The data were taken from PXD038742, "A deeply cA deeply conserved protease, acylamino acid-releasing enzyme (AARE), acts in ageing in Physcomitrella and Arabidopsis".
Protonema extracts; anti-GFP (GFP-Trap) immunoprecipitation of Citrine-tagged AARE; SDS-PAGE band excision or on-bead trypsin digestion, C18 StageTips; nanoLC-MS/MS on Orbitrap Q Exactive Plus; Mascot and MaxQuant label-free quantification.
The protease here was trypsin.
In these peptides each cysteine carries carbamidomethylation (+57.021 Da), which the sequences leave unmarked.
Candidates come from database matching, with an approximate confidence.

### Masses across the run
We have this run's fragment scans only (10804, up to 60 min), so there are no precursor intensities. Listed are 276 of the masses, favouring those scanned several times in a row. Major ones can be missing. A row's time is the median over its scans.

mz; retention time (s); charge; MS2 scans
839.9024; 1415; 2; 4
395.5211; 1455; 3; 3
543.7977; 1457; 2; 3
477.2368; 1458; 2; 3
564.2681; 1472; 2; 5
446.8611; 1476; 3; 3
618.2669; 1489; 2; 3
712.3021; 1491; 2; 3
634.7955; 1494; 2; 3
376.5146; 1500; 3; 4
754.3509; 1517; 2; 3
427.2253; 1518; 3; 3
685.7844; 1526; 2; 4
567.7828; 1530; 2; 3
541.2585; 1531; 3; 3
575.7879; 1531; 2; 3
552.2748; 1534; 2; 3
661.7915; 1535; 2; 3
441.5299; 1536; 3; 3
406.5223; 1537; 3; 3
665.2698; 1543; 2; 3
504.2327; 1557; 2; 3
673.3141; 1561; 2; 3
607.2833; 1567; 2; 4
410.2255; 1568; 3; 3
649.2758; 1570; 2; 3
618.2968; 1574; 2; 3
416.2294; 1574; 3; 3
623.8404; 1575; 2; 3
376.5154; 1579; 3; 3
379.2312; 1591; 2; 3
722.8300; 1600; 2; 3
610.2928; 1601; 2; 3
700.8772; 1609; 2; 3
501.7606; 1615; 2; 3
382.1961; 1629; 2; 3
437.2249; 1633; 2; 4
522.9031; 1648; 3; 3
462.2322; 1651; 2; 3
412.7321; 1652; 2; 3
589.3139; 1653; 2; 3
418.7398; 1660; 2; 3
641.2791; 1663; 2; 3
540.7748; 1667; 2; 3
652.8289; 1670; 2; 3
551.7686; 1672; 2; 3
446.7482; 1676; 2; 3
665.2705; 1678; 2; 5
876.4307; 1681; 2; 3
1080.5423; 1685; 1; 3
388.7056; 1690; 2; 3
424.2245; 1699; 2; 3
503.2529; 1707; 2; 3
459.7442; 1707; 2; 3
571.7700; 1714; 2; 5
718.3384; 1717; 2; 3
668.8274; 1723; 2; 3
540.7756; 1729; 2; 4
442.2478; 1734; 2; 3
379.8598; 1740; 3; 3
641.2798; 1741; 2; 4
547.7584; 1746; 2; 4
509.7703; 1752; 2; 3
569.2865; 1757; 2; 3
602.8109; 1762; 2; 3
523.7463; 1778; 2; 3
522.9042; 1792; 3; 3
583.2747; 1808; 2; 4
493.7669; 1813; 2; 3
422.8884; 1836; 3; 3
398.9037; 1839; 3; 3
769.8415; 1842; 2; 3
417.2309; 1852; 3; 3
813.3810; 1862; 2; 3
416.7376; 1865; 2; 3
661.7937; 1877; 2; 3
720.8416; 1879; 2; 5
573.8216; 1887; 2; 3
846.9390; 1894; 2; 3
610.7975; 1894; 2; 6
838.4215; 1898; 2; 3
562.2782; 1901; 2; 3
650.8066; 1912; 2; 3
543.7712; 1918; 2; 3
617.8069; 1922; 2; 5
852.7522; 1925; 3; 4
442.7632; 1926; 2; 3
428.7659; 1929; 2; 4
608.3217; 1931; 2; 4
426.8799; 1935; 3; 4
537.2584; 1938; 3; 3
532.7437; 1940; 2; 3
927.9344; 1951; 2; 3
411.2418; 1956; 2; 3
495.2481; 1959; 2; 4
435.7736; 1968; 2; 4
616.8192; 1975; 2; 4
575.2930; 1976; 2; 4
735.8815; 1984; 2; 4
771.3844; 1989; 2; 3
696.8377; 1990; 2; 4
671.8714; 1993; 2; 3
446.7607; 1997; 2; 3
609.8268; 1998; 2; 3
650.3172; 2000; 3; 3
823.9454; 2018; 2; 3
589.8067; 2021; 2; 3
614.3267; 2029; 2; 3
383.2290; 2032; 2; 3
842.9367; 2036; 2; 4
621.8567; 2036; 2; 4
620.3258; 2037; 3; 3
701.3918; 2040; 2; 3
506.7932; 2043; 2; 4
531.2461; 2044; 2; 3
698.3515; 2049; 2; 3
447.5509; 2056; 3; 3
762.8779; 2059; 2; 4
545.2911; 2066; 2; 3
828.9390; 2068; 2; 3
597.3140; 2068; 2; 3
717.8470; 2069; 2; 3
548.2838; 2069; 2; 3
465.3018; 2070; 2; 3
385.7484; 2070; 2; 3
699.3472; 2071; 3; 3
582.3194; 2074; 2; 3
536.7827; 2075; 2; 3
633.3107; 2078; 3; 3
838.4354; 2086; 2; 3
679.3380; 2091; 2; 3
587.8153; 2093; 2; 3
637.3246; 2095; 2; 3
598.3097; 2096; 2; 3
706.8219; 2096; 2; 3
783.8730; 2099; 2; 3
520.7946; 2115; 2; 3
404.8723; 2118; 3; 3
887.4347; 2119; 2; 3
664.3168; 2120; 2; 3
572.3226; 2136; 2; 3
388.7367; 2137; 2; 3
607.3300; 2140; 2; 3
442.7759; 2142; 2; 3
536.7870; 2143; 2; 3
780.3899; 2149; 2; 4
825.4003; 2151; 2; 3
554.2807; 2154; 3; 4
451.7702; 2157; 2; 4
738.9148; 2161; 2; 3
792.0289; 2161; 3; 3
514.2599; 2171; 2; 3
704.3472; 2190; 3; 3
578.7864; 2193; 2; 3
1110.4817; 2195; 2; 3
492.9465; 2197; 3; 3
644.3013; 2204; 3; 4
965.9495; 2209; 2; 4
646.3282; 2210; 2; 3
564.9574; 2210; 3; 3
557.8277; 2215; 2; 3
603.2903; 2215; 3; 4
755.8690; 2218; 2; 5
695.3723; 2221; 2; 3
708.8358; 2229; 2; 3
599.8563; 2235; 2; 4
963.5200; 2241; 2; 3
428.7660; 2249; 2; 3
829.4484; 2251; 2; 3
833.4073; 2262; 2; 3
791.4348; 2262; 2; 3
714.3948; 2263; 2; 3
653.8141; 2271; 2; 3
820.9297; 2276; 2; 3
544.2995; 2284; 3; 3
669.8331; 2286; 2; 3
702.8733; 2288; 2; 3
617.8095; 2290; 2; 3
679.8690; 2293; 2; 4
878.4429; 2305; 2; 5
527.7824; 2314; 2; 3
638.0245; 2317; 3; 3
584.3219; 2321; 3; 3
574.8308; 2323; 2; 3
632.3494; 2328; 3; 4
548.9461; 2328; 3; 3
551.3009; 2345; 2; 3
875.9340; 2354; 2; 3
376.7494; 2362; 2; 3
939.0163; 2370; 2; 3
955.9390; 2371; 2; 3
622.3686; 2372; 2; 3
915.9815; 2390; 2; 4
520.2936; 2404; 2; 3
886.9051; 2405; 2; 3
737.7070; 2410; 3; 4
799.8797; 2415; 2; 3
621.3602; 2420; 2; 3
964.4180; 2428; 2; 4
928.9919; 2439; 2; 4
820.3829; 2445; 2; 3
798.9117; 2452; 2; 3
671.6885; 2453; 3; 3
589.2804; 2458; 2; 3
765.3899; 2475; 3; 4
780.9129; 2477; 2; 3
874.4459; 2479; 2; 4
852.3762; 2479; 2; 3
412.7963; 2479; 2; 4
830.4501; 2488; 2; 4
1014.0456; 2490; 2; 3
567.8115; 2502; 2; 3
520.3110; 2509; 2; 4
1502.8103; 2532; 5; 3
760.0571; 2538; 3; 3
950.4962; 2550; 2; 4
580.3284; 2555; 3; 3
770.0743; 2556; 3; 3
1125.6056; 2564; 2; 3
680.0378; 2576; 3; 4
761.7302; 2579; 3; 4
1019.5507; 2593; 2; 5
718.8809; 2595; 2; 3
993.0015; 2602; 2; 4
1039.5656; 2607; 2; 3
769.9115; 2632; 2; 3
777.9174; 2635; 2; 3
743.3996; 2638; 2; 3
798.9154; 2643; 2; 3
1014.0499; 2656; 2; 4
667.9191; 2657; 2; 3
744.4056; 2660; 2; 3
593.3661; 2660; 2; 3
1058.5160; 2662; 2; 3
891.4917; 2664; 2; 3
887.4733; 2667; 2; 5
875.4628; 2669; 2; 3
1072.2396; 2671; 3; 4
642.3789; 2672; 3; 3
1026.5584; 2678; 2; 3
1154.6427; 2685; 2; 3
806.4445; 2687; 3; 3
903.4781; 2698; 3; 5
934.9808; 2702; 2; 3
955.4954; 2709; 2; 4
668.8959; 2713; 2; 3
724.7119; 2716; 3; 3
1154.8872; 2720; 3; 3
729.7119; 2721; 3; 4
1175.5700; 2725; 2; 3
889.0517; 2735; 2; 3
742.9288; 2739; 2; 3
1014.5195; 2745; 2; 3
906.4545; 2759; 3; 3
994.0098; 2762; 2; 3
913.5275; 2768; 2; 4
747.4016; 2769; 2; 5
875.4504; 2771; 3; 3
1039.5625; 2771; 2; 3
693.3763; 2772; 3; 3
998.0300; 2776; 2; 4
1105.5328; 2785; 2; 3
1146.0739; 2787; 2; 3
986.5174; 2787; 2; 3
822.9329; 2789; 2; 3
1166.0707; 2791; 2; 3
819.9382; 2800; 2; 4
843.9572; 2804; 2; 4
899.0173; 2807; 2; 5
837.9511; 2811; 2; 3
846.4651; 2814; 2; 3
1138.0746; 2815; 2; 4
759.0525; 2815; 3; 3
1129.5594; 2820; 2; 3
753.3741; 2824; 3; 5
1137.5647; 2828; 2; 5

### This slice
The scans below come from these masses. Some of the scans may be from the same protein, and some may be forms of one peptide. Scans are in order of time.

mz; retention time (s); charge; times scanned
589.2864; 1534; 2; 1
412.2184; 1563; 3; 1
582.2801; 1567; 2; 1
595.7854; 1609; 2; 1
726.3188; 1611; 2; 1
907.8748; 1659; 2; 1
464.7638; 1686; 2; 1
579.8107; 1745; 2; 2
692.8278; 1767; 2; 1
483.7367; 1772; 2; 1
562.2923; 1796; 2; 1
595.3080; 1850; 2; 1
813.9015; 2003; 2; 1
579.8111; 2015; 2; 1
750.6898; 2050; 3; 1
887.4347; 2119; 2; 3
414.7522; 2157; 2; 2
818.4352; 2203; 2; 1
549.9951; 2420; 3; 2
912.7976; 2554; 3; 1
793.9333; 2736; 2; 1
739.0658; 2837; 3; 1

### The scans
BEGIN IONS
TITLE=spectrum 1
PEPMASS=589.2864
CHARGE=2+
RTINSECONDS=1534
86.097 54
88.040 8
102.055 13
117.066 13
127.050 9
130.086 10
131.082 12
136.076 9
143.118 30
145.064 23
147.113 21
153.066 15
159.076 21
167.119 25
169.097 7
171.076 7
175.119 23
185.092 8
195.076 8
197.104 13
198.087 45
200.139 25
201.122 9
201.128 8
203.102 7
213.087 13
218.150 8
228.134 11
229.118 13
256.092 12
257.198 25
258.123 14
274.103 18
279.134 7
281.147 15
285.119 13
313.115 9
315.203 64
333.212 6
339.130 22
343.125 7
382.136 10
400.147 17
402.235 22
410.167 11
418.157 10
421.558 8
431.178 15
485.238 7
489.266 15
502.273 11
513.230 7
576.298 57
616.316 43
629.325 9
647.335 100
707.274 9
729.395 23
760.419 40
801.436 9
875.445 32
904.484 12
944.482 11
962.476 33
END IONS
Labelled peaks: y1 (147.113), y2 (218.150), y3 (315.203), y4 (402.235), y5 (489.266), y6 (576.298), y7 (647.335), y8 (760.419), y9 (875.445), y10 (962.476), b5 (418.157), y1-NH3 (130.086), y2-H2O (200.139), y2-NH3 (201.122), y7-H2O (629.325), b2-H2O (127.050), b3-H2O (198.087), b4-H2O (285.119), b5-H2O (400.147), b6-H2O (513.230), a2 (117.066), int SA-CO (131.082), int SA (159.076), int PA (169.097), int SP (185.092), int DI (229.118), int ASD-H2O (256.092), int ASD (274.103), immonium L/I (86.097), immonium D (88.040)
Candidates:
1. GSASDIASSSPAK - 99%

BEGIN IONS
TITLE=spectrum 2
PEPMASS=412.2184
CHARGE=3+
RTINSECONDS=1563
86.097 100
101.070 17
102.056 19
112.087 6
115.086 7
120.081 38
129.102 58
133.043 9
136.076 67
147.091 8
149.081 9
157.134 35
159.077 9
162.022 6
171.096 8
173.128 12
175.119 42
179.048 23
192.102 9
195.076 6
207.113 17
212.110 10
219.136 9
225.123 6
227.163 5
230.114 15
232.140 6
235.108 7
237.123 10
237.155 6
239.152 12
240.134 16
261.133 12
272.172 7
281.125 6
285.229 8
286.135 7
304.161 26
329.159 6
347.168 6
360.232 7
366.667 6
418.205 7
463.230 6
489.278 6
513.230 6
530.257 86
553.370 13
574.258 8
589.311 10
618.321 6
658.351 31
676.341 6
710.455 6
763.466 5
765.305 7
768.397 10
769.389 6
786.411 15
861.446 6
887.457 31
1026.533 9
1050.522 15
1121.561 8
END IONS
Labelled peaks: y1 (175.119), y2 (304.161), y4 (530.257), y5 (658.351), y6 (786.411), y7 (887.457), y8 (1050.522), y9 (1121.561), y4-NH3 (513.230), y6-H2O (768.397), y6-NH3 (769.389), a2 (157.134), int AY-CO (207.113), int TQ (230.114), int AY (235.108), immonium L/I (86.097), immonium Q (101.070), immonium E (102.056), immonium R-NH3 (112.087), immonium Y (136.076)
Candidates:
1. LAYTQKPEER - 99%

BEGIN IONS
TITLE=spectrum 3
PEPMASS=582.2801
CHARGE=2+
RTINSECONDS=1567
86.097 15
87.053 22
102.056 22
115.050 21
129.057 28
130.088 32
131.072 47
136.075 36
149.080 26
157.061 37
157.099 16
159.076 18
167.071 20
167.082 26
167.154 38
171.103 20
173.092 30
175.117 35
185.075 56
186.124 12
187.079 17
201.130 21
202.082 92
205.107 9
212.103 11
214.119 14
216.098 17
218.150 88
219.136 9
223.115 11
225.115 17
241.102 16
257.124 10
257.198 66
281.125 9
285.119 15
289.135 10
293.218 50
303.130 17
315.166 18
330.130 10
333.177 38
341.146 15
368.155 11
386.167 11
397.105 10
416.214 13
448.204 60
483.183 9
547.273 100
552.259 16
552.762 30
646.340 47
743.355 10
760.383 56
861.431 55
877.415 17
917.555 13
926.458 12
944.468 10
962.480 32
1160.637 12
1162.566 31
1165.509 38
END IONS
Labelled peaks: y2 (218.150), y3 (333.177), y4 (448.204), y5 (547.273), y6 (646.340), y7 (760.383), y8 (861.431), y9 (962.480), b2 (202.082), b3 (303.130), y1-NH3 (130.088), y3-H2O (315.166), y7-NH3 (743.355), y9-H2O (944.468), b3-H2O (285.119), b4-H2O (386.167), int VDD (330.130), int TTNV (416.214)
Candidates:
1. SNTTNVVDDAK - 99%

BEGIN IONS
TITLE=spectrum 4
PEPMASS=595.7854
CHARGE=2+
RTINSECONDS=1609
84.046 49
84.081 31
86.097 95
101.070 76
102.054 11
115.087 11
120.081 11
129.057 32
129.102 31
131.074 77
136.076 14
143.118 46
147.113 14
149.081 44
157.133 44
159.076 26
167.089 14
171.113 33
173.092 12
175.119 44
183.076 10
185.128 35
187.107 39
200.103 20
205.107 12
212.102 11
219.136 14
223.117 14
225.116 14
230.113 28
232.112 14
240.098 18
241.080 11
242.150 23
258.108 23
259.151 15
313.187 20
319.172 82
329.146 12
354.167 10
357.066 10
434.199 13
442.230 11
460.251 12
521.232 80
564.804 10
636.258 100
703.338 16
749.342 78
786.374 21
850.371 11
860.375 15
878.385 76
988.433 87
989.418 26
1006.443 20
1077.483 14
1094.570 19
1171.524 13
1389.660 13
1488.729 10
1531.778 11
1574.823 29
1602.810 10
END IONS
Labelled peaks: y1 (175.119), y3 (319.172), y4 (434.199), y5 (521.232), y6 (636.258), y7 (749.342), y8 (878.385), y9 (1006.443), y10 (1077.483), b2 (185.128), b3 (313.187), b4 (442.230), y8-H2O (860.375), y9-H2O (988.433), y9-NH3 (989.418), a2 (157.133), int AQ (200.103), int QE-CO (230.113), int QE-H2O (240.098), int QE (258.108), int AQE (329.146), immonium E-H2O (84.046), immonium L/I (86.097), immonium Q (101.070), immonium E (102.054)
Candidates:
1. LAQELDSDGSR - 99%

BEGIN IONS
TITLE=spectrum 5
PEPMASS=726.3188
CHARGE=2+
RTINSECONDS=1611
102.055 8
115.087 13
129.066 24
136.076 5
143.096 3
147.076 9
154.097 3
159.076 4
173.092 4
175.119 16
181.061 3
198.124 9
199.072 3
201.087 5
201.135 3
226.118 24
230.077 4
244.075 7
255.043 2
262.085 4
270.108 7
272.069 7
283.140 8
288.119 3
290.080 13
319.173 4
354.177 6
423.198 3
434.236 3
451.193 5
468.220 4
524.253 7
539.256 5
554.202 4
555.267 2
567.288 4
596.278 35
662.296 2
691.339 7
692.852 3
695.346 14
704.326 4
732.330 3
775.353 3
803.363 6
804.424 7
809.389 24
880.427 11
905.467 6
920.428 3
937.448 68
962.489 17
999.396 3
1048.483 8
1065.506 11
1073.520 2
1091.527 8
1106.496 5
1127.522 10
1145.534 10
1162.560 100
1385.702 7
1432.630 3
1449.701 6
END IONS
Labelled peaks: y1 (175.119), y3 (319.173), y5 (539.256), y6 (596.278), y7 (695.346), y8 (809.389), y9 (880.427), y10 (937.448), y11 (1065.506), y12 (1162.560), b2 (290.080), y10-NH3 (920.428), y11-NH3 (1048.483), y11-H2O^2 (524.253), y12-NH3 (1145.534), b2-H2O (272.069), b5-H2O (554.202), a1 (102.055), a2 (262.085), int GA (129.066), int PQ-CO (198.124), int PQ (226.118), int PQG (283.140), int PQGA (354.177), int PQGAN (468.220), int PQGANV (567.288), immonium Y (136.076)
Candidates:
1. ECPQGANVGGYGSR - 99%

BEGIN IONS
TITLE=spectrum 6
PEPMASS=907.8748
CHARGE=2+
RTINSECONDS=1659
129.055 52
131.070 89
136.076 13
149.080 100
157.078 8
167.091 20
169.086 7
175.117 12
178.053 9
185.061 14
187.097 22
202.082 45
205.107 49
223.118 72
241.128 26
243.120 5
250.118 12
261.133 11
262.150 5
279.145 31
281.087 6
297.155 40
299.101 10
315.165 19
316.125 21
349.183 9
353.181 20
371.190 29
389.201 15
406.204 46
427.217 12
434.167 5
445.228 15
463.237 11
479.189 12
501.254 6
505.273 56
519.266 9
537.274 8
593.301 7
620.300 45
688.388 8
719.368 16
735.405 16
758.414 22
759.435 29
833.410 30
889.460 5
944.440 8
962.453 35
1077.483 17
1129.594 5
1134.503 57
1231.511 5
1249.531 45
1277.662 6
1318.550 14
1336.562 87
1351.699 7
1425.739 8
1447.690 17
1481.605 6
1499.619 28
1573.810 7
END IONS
Labelled peaks: y1 (175.117), y2 (262.150), y3 (349.183), y4 (406.204), y5 (505.273), y6 (620.300), y7 (719.368), y8 (833.410), y9 (962.453), y10 (1077.483), y11 (1134.503), y12 (1249.531), y13 (1336.562), y14 (1499.619), b2 (202.082), b3 (316.125), b4 (479.189), y9-H2O (944.440), y12-H2O (1231.511), y13-H2O (1318.550), y14-H2O (1481.605), b3-NH3 (299.101), int VDVG (371.190), immonium Y (136.076)
Candidates:
1. NSNYSDGDENVDVGSSR - 99%

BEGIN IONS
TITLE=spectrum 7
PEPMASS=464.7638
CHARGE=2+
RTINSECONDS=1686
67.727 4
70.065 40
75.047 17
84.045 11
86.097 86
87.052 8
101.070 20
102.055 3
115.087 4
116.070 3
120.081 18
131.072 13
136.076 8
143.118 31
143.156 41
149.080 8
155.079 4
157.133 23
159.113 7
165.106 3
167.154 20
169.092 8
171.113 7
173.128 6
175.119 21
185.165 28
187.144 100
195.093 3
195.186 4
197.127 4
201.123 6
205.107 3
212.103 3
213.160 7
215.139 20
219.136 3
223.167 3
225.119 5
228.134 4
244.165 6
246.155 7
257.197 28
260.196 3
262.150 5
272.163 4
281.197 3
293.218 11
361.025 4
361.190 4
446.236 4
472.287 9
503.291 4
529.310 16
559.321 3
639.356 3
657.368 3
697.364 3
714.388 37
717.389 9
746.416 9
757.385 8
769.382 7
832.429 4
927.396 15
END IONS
Labelled peaks: y1 (175.119), y2 (262.150), y4 (472.287), y5 (529.310), y6 (657.368), y7 (714.388), b2 (215.139), b3 (272.163), y4-NH3^2 (228.134), y6-H2O (639.356), y7-NH3 (697.364), b2-H2O (197.127), a2 (187.144), a3 (244.165), int LG-CO (143.118), int LG (171.113), int IS-CO (173.128), int IS (201.123), immonium P (70.065), immonium Q-NH3 (84.045), immonium L/I (86.097), immonium Q (101.070)
Candidates:
1. TLGQGPISR - 99%

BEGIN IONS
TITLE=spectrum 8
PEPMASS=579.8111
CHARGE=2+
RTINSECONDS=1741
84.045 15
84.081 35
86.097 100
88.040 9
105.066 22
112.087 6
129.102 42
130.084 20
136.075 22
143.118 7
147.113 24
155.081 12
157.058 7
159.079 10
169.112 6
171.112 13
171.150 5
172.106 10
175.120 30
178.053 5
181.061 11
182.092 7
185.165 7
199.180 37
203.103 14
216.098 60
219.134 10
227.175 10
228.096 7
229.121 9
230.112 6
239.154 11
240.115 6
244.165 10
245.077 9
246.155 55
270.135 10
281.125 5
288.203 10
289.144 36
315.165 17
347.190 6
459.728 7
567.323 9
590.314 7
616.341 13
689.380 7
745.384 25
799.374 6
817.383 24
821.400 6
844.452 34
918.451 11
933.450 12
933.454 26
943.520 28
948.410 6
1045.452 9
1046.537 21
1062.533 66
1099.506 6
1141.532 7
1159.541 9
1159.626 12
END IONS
Labelled peaks: y1 (175.120), y2 (246.155), y5 (616.341), y6 (745.384), y7 (844.452), y8 (943.520), b2 (216.098), b3 (315.165), immonium E-H2O (84.045), immonium L/I (86.097), immonium R-NH3 (112.087)
Candidates:
1. SQVVEQEIAR - 99%
Likely co-fragmented peptide: ILDEVKDAEK, 2+, precursor 580.32. Ions: y1 (147.113), b2 (227.175), y3 (347.190), y5 (590.314), y6 (689.380), y8 (933.450), y9 (1046.537)

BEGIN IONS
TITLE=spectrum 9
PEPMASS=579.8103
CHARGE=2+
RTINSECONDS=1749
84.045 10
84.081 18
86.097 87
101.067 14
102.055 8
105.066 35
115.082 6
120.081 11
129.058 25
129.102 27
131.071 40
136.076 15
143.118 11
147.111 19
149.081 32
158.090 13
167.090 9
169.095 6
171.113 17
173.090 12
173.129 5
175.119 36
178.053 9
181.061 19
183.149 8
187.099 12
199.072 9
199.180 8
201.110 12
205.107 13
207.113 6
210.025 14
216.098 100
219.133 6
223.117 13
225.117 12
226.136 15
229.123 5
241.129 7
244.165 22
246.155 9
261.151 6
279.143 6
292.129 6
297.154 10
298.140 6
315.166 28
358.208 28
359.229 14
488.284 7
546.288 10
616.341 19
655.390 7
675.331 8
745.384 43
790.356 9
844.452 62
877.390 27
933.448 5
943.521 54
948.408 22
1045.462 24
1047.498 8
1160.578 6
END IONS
The same precursor as scan 8 and at about the same time. The peaks in common include scan 8's b2, b3, y1, y2, y5, y6, y7 and y8.
Labelled peaks: y1 (175.119), y2 (246.155), y4 (488.284), y5 (616.341), y6 (745.384), y7 (844.452), y8 (943.521), b2 (216.098), b3 (315.166), y1-NH3 (158.090), b2-NH3 (199.072), b3-H2O (297.154), b3-NH3 (298.140), immonium E-H2O (84.045), immonium L/I (86.097), immonium E (102.055)
Candidates:
1. SQVVEQEIAR - 99%

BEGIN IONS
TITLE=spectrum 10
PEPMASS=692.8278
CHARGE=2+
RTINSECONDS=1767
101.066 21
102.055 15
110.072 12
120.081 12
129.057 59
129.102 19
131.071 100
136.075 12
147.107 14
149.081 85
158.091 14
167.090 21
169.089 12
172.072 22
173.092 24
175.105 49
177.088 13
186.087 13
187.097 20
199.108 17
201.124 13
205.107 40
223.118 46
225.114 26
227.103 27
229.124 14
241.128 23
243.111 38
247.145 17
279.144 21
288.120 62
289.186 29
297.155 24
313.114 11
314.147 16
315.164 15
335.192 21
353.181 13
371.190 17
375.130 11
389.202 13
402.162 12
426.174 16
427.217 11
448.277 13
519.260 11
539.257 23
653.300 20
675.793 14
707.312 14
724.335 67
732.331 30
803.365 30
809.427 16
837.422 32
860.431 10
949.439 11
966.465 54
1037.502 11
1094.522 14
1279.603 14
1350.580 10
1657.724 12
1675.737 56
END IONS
Labelled peaks: y2 (177.088), b4 (426.174), b5 (539.257), b6 (653.300), b7 (724.335), b8 (837.422), b9 (966.465), b10 (1037.502), b11 (1094.522), b13 (1279.603), y5-NH3 (402.162), b7-NH3 (707.312), b9-NH3 (949.439), a8 (809.427), int AGN (243.111), int AGNA (314.147), int LEAG (371.190), immonium E (102.055), immonium H (110.072)
Candidates:
1. NSSHLNALEAGNAS - 99%

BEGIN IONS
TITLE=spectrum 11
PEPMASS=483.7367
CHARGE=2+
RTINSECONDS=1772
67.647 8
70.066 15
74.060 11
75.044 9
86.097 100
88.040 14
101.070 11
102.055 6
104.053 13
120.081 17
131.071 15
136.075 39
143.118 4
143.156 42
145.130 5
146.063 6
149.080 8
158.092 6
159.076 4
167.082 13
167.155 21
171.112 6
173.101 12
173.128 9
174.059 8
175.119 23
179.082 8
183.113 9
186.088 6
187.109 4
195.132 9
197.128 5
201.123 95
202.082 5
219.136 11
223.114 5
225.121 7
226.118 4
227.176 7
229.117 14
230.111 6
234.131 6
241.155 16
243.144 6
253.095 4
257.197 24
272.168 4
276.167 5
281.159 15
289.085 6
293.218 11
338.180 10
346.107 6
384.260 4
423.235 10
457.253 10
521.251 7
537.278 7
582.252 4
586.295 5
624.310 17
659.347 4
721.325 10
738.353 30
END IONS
Labelled peaks: y1 (175.119), y2 (276.167), y3 (423.235), y4 (537.278), y5 (624.310), y6 (738.353), b2 (229.117), y1-NH3 (158.092), y6-NH3 (721.325), a1 (88.040), a2 (201.123), int NS (202.082), immonium T (74.060), immonium L/I (86.097), immonium F (120.081)
Candidates:
1. DLNSNFTR - 99%

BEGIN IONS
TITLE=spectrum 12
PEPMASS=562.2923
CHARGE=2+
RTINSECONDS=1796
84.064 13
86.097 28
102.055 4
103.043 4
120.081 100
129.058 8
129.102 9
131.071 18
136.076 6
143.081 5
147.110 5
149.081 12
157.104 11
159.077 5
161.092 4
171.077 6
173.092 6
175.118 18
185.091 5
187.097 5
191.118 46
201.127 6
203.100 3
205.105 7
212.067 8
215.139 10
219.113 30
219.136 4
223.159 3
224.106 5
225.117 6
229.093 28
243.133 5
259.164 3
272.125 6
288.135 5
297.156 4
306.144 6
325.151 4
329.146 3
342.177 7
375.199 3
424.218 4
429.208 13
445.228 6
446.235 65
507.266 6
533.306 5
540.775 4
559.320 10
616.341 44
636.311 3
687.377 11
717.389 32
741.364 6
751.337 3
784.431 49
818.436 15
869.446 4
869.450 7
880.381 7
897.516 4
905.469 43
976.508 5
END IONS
Labelled peaks: y1 (175.118), y4 (446.235), y5 (559.320), y6 (616.341), y7 (717.389), y8 (818.436), y9 (905.469), y10 (976.508), b2 (219.113), b3 (306.144), y4-NH3 (429.208), b3-H2O (288.135), a2 (191.118), int AS (159.077), int PS (185.091), int PSS (272.125), immonium L/I (86.097), immonium F (120.081)
Candidates:
1. FASTTGLPSSR - 99%

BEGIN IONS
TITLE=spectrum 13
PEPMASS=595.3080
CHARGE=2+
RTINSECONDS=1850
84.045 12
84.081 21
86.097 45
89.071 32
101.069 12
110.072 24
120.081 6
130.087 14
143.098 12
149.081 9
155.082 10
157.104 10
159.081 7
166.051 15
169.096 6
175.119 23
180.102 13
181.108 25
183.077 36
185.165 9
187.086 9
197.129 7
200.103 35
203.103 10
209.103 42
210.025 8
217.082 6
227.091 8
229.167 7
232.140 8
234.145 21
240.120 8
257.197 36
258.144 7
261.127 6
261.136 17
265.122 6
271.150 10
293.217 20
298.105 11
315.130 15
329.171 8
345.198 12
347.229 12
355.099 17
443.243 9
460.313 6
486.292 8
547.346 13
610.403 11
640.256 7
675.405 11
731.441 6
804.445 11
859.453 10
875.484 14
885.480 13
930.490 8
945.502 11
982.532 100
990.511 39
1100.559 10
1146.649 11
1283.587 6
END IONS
Labelled peaks: y2 (234.145), y3 (347.229), y4 (460.313), y5 (547.346), y6 (675.405), y7 (804.445), y8 (875.484), y9 (990.511), b2 (200.103), b3 (315.130), y1-NH3 (130.087), y10-H2O (1100.559), b2-NH3 (183.077), b3-NH3 (298.105), immonium E-H2O (84.045), immonium K-NH3 (84.081), immonium L/I (86.097)
Candidates:
1. AQDAEQSLLSK - 99%

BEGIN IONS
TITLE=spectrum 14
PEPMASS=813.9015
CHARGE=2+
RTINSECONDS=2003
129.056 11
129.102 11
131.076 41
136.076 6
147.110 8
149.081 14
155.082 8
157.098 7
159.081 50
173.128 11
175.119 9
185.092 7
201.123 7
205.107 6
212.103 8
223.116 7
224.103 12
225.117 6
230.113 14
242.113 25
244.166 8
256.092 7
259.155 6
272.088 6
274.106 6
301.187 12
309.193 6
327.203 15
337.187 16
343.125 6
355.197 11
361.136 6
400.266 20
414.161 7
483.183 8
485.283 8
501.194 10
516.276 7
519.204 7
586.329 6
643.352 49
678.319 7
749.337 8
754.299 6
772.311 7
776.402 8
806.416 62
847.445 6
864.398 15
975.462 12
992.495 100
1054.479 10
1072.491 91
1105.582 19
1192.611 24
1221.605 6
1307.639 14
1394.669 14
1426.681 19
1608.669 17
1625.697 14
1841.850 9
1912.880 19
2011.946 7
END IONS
Labelled peaks: y1 (147.110), y3 (301.187), y6 (516.276), y12 (1072.491), y16 (1426.681), b2 (201.123), b4 (355.197), y1-H2O (129.102), y12-H2O (1054.479), b4-H2O (337.187), a2 (173.128), a4 (327.203)
Candidates:
1. SLPGSLPGSAEDAGSPGK - 90%
Likely co-fragmented peptide: SAASDSIWYGADRPK, 2+, precursor 812.39. Ions: b3 (230.113), y2 (244.166), y3 (400.266), b6 (519.204), y5 (586.329), y6 (643.352), y7 (806.416), y8 (992.495), y9 (1105.582), y10 (1192.611), y11 (1307.639), y12 (1394.669)

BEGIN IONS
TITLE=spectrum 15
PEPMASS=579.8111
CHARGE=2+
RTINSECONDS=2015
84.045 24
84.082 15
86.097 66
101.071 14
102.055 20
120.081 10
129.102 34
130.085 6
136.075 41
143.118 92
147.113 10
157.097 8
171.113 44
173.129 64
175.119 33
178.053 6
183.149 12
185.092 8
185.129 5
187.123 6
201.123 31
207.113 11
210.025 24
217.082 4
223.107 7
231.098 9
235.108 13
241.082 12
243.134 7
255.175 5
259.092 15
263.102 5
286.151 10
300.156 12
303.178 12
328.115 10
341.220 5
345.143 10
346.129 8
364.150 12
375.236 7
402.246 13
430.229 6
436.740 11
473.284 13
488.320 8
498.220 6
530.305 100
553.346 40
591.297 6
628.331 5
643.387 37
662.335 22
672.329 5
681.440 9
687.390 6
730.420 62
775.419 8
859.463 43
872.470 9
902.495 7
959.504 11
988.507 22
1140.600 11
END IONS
Labelled peaks: y1 (175.119), y2 (303.178), y3 (402.246), y4 (473.284), y5 (530.305), y6 (643.387), y7 (730.420), y8 (859.463), y9 (988.507), b2 (171.113), b3 (300.156), y2-NH3 (286.151), b5-H2O (498.220), a2 (143.118), int ES (217.082), int EE-CO (231.098), int EE-H2O (241.082), int LE (243.134), int EE (259.092), int LGAV (341.220), immonium E-H2O (84.045), immonium L/I (86.097), immonium Q (101.071), immonium E (102.055)
Candidates:
1. GLEESLGAVQR - 99%
Likely co-fragmented peptide: TVSPIASDLEK, 2+, precursor 580.31. Ions: y1 (147.113), b2 (201.123), y5 (591.297), y6 (662.335), y7 (775.419), y8 (872.470), y9 (959.504)

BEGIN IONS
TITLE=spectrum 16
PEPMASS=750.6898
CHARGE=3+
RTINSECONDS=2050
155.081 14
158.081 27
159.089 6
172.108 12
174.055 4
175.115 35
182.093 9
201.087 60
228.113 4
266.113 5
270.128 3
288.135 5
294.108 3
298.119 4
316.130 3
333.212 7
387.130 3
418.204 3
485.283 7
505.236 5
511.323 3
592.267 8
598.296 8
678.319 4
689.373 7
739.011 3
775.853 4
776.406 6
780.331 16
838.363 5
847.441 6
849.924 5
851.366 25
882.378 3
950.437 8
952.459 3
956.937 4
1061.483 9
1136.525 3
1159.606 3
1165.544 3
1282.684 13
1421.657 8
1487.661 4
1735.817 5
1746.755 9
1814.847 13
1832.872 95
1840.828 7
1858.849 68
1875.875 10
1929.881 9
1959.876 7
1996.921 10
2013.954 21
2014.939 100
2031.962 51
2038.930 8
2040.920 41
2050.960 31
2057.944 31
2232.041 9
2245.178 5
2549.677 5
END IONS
Labelled peaks: no ion series assigned
Candidates: unknown

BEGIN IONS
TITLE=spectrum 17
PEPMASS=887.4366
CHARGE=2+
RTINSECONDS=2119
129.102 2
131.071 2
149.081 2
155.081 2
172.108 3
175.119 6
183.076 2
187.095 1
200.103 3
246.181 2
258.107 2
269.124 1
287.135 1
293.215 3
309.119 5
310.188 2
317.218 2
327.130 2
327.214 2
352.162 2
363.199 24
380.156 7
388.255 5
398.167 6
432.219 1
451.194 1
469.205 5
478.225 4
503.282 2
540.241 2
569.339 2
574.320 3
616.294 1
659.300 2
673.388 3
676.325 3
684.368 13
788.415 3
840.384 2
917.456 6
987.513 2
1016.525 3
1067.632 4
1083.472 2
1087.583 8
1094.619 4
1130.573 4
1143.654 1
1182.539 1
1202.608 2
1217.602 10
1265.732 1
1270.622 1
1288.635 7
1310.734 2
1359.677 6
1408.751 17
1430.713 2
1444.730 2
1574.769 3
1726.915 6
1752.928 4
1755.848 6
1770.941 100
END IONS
Labelled peaks: y2 (246.181), y3 (317.218), y4 (388.255), y5 (503.282), y6 (574.320), y7 (673.388), y8 (788.415), y9 (917.456), y10 (1016.525), y11 (1130.573), y12 (1217.602), y13 (1288.635), y14 (1359.677), y15 (1430.713), y17 (1574.769), b2 (200.103), y1-H2O (129.102), y13-H2O (1270.622), b2-NH3 (183.076), b4-NH3 (327.130), b5-NH3 (398.167), b6-NH3 (469.205), b7-NH3 (540.241), b10-NH3 (840.384), b12-H2O (1083.472), b13-H2O (1182.539), a2 (172.108), int ADA (258.107), int AGSA (287.135)
Candidates:
1. QAGSAAASNVEDVADAAVK - 98%

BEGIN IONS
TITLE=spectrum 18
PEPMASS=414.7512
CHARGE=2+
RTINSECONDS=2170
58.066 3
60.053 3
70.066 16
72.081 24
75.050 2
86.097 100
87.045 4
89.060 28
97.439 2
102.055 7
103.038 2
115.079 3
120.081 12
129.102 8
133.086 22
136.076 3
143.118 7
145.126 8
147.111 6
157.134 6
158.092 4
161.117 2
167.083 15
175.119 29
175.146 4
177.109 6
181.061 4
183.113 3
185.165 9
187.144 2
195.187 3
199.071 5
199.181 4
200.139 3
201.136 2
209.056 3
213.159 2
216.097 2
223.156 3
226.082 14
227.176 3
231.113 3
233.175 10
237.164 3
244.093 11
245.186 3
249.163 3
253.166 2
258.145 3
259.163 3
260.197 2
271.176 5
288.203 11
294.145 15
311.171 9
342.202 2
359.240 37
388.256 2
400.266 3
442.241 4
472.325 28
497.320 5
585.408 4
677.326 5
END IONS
Labelled peaks: y1 (175.119), y2 (288.203), y3 (359.240), y4 (472.325), y5 (585.408), b2 (244.093), y1-NH3 (158.092), y2-NH3 (271.176), b2-H2O (226.082), a1 (102.055), a2 (216.097), int IL-CO (199.181), int IL (227.176), immonium L/I (86.097)
Candidates:
1. ENILALR - 99%

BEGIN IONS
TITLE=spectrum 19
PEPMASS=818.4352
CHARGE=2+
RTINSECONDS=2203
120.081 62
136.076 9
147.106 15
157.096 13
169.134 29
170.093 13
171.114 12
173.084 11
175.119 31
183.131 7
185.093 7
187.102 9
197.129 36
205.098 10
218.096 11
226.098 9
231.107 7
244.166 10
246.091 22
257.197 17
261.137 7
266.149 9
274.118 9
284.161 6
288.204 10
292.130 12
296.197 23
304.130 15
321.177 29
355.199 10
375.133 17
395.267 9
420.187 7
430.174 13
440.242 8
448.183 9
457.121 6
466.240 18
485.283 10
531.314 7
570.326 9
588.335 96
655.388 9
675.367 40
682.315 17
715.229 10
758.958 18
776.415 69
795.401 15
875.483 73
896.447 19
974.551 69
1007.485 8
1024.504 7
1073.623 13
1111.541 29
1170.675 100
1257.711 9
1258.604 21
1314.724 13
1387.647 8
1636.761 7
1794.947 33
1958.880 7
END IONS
Labelled peaks: y3 (321.177), y6 (588.335), y7 (675.367), y8 (776.415), y9 (875.483), y10 (974.551), y11 (1073.623), y12 (1170.675), y13 (1257.711), y14 (1314.724), y6-H2O (570.326), b3-H2O (304.130), b5-H2O (448.183), int SP-CO (157.096), int PV-CO (169.134), int GI (171.114), int SP (185.093), int PV (197.129), int FG (205.098), int SPV-H2O (266.149), int SFG-H2O (274.118), int SPV (284.161), int SFG (292.130), int PVV (296.197), int SPGI (355.199), int PVVV (395.267), immonium F (120.081)
Candidates:
1. SSFGSPVVVTSPGISSK - 99%

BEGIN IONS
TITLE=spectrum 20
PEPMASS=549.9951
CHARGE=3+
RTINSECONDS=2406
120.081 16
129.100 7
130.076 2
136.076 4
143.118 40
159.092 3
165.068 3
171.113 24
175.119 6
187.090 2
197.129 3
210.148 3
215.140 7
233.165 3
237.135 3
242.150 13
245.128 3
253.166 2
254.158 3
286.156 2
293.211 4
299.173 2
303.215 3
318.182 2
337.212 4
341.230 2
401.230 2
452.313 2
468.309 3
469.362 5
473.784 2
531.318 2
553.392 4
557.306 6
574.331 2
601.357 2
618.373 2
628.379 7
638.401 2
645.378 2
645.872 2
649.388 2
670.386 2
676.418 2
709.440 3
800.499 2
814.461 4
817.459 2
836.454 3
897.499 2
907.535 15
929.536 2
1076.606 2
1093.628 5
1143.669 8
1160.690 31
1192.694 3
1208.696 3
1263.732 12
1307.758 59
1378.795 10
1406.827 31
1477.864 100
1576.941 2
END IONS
Labelled peaks: no ion series assigned
Candidates: none found

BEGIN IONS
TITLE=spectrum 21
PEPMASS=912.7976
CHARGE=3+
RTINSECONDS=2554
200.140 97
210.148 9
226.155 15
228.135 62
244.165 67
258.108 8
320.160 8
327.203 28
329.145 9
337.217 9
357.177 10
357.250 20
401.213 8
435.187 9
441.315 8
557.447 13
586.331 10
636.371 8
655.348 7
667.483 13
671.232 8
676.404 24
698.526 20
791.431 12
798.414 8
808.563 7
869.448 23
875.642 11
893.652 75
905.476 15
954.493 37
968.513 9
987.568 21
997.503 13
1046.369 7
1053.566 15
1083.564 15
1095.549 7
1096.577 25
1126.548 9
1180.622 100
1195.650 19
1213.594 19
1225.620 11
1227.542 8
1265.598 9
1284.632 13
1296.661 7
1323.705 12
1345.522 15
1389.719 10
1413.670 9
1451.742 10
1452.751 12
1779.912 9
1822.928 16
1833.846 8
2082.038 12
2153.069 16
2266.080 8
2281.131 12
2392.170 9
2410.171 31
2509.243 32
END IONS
Labelled peaks: y2 (244.165), y3 (357.250), y6 (676.404), y7 (791.431), y8 (954.493), y9 (1053.566), y10 (1213.594), y11 (1284.632), y12 (1413.670), y18 (2082.038), y19 (2153.069), y20 (2281.131), y21 (2410.171), y22 (2509.243), b2 (228.135), b3 (327.203), b6 (655.348), b10 (1096.577), b11 (1195.650), b12 (1323.705), b13 (1452.751), y2-H2O (226.155), y21-H2O (2392.170), a2 (200.140), int EQ (258.108), int GYV (320.160), int EQA (329.145), int VEQ (357.177), int VYDG (435.187)
Candidates:
1. NIVEQAAVRDVQEACVYDGYVLPK - 99%

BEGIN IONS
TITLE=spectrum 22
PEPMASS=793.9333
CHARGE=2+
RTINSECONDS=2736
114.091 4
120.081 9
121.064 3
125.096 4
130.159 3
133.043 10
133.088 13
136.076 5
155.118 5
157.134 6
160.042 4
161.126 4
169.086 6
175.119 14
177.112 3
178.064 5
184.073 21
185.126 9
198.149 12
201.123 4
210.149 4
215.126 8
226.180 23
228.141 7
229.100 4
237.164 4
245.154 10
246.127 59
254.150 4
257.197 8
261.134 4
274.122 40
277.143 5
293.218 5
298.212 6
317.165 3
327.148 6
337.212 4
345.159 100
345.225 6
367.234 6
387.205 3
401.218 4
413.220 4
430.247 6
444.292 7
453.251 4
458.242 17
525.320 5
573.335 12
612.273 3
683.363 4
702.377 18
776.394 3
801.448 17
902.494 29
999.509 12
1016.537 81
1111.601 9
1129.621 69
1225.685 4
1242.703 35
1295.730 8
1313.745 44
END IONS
Labelled peaks: y1 (175.119), y3 (345.225), y4 (444.292), y5 (573.335), y6 (702.377), y7 (801.448), y8 (902.494), y9 (1016.537), y10 (1129.621), y11 (1242.703), y12 (1313.745), b2 (274.122), b3 (345.159), b4 (458.242), y9-NH3 (999.509), y10-H2O (1111.601), y11-NH3 (1225.685), y12-H2O (1295.730), b3-H2O (327.148), a1 (133.043), a2 (246.127), a3 (317.165), a4 (430.247), int TV (201.123), int LAL (298.212)
Candidates:
1. CLALLNTVEEVVAR - 99%

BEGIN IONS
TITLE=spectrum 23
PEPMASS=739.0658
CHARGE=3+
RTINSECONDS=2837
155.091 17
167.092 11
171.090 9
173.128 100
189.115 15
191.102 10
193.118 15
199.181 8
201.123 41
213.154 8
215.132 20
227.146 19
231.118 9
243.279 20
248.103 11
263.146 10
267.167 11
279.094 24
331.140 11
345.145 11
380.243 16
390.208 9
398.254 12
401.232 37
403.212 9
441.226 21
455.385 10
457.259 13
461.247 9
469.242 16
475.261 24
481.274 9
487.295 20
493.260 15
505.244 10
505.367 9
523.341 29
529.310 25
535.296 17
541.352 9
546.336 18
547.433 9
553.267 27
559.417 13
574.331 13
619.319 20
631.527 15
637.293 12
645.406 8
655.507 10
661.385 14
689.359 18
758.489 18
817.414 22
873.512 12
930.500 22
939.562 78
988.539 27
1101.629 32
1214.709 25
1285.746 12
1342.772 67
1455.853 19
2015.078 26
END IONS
Labelled peaks: y5 (546.336), y6 (645.406), y7 (758.489), y8 (873.512), y9 (988.539), y10 (1101.629), y11 (1214.709), y12 (1285.746), y13 (1342.772), y14 (1455.853), y21 (2015.078), b2 (201.123), y5-NH3 (529.310), a2 (173.128)
Candidates:
1. SIAGSSGAEIGALLDDLVSGVKR - 99%

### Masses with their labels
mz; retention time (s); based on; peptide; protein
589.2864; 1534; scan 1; GSASDIASSSPAK; CCHC-type domain-containing protein (A0A2K1L9T6)
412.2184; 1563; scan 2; LAYTQKPEER; dynamin GTPase (A0A2K1J1S6)
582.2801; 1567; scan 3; SNTTNVVDDAK; Uncharacterized protein (A0A2K1IX92)
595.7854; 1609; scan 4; LAQELDSDGSR; dynamin GTPase (A0A2K1J1S6)
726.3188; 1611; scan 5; ECPQGANVGGYGSR; CCHC-type domain-containing protein (A0A2K1L9T6)
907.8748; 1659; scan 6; NSNYSDGDENVDVGSSR; dynamin GTPase (A0A2K1J1S6)
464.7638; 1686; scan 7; TLGQGPISR; Uncharacterized protein (A0A2K1KQM2)
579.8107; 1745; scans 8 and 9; SQVVEQEIAR; dynamin GTPase (A0A2K1J1S6)
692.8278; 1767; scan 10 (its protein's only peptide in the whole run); NSSHLNALEAGNAS; Large ribosomal subunit protein bL28m (A0A7I4D9C0) (rests on one peptide)
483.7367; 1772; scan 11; DLNSNFTR; Uncharacterized protein (A0A2K1KQM2)
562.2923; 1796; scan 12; FASTTGLPSSR; Uncharacterized protein (A0A2K1KQM2)
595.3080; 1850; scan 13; AQDAEQSLLSK; dynamin GTPase (A0A2K1J1S6)
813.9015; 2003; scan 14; SLPGSLPGSAEDAGSPGK; Uncharacterized protein (A0A2K1KQM2)
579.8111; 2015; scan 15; GLEESLGAVQR; Uncharacterized protein (A0A2K1KQM2)
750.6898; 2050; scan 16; unknown; -
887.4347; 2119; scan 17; QAGSAAASNVEDVADAAVK; Uncharacterized protein (A0A2K1IX92)
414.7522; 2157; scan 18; ENILALR; a variant or close relative of Uncharacterized protein (A0A2K1KQM2)
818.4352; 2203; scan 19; SSFGSPVVVTSPGISSK; Uncharacterized protein (A0A2K1KQM2)
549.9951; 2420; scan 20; unknown; -
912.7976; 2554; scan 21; NIVEQAAVRDVQEACVYDGYVLPK; 40S ribosomal protein S26 (A9TYP2)
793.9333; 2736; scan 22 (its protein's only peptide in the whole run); CLALLNTVEEVVAR; N-alpha-acetyltransferase 35, NatC auxiliary subunit (A0A7I4D5A5) (rests on one peptide)
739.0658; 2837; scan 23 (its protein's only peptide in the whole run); SIAGSSGAEIGALLDDLVSGVKR; Uncharacterized protein (A9TFZ2) (rests on one peptide)

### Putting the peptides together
- Scans 1 and 5: 2 peptides of CCHC-type domain-containing protein (LOC112278658, A0A2K1L9T6, Physcomitrium patens). These scans cover residues 21-33 and 252-265 of its 329 residues.
- Scans 2, 4, 6, 8, 9 and 13: 5 peptides of dynamin GTPase (LOC112295339, A0A2K1J1S6, Physcomitrium patens). These scans cover residues 198-208, 322-331, 529-539, 604-613 and 909-925 of its 947 residues.
- Scans 3 and 17: 2 peptides of Uncharacterized protein (LOC112272658, A0A2K1IX92, Physcomitrium patens). These scans cover residues 140-158 and 211-221 of its 278 residues.
- Scans 7, 11, 12, 14, 15, 18 and 19: 7 peptides of Uncharacterized protein (LOC112281374, A0A2K1KQM2, Physcomitrium patens) or of its close relatives.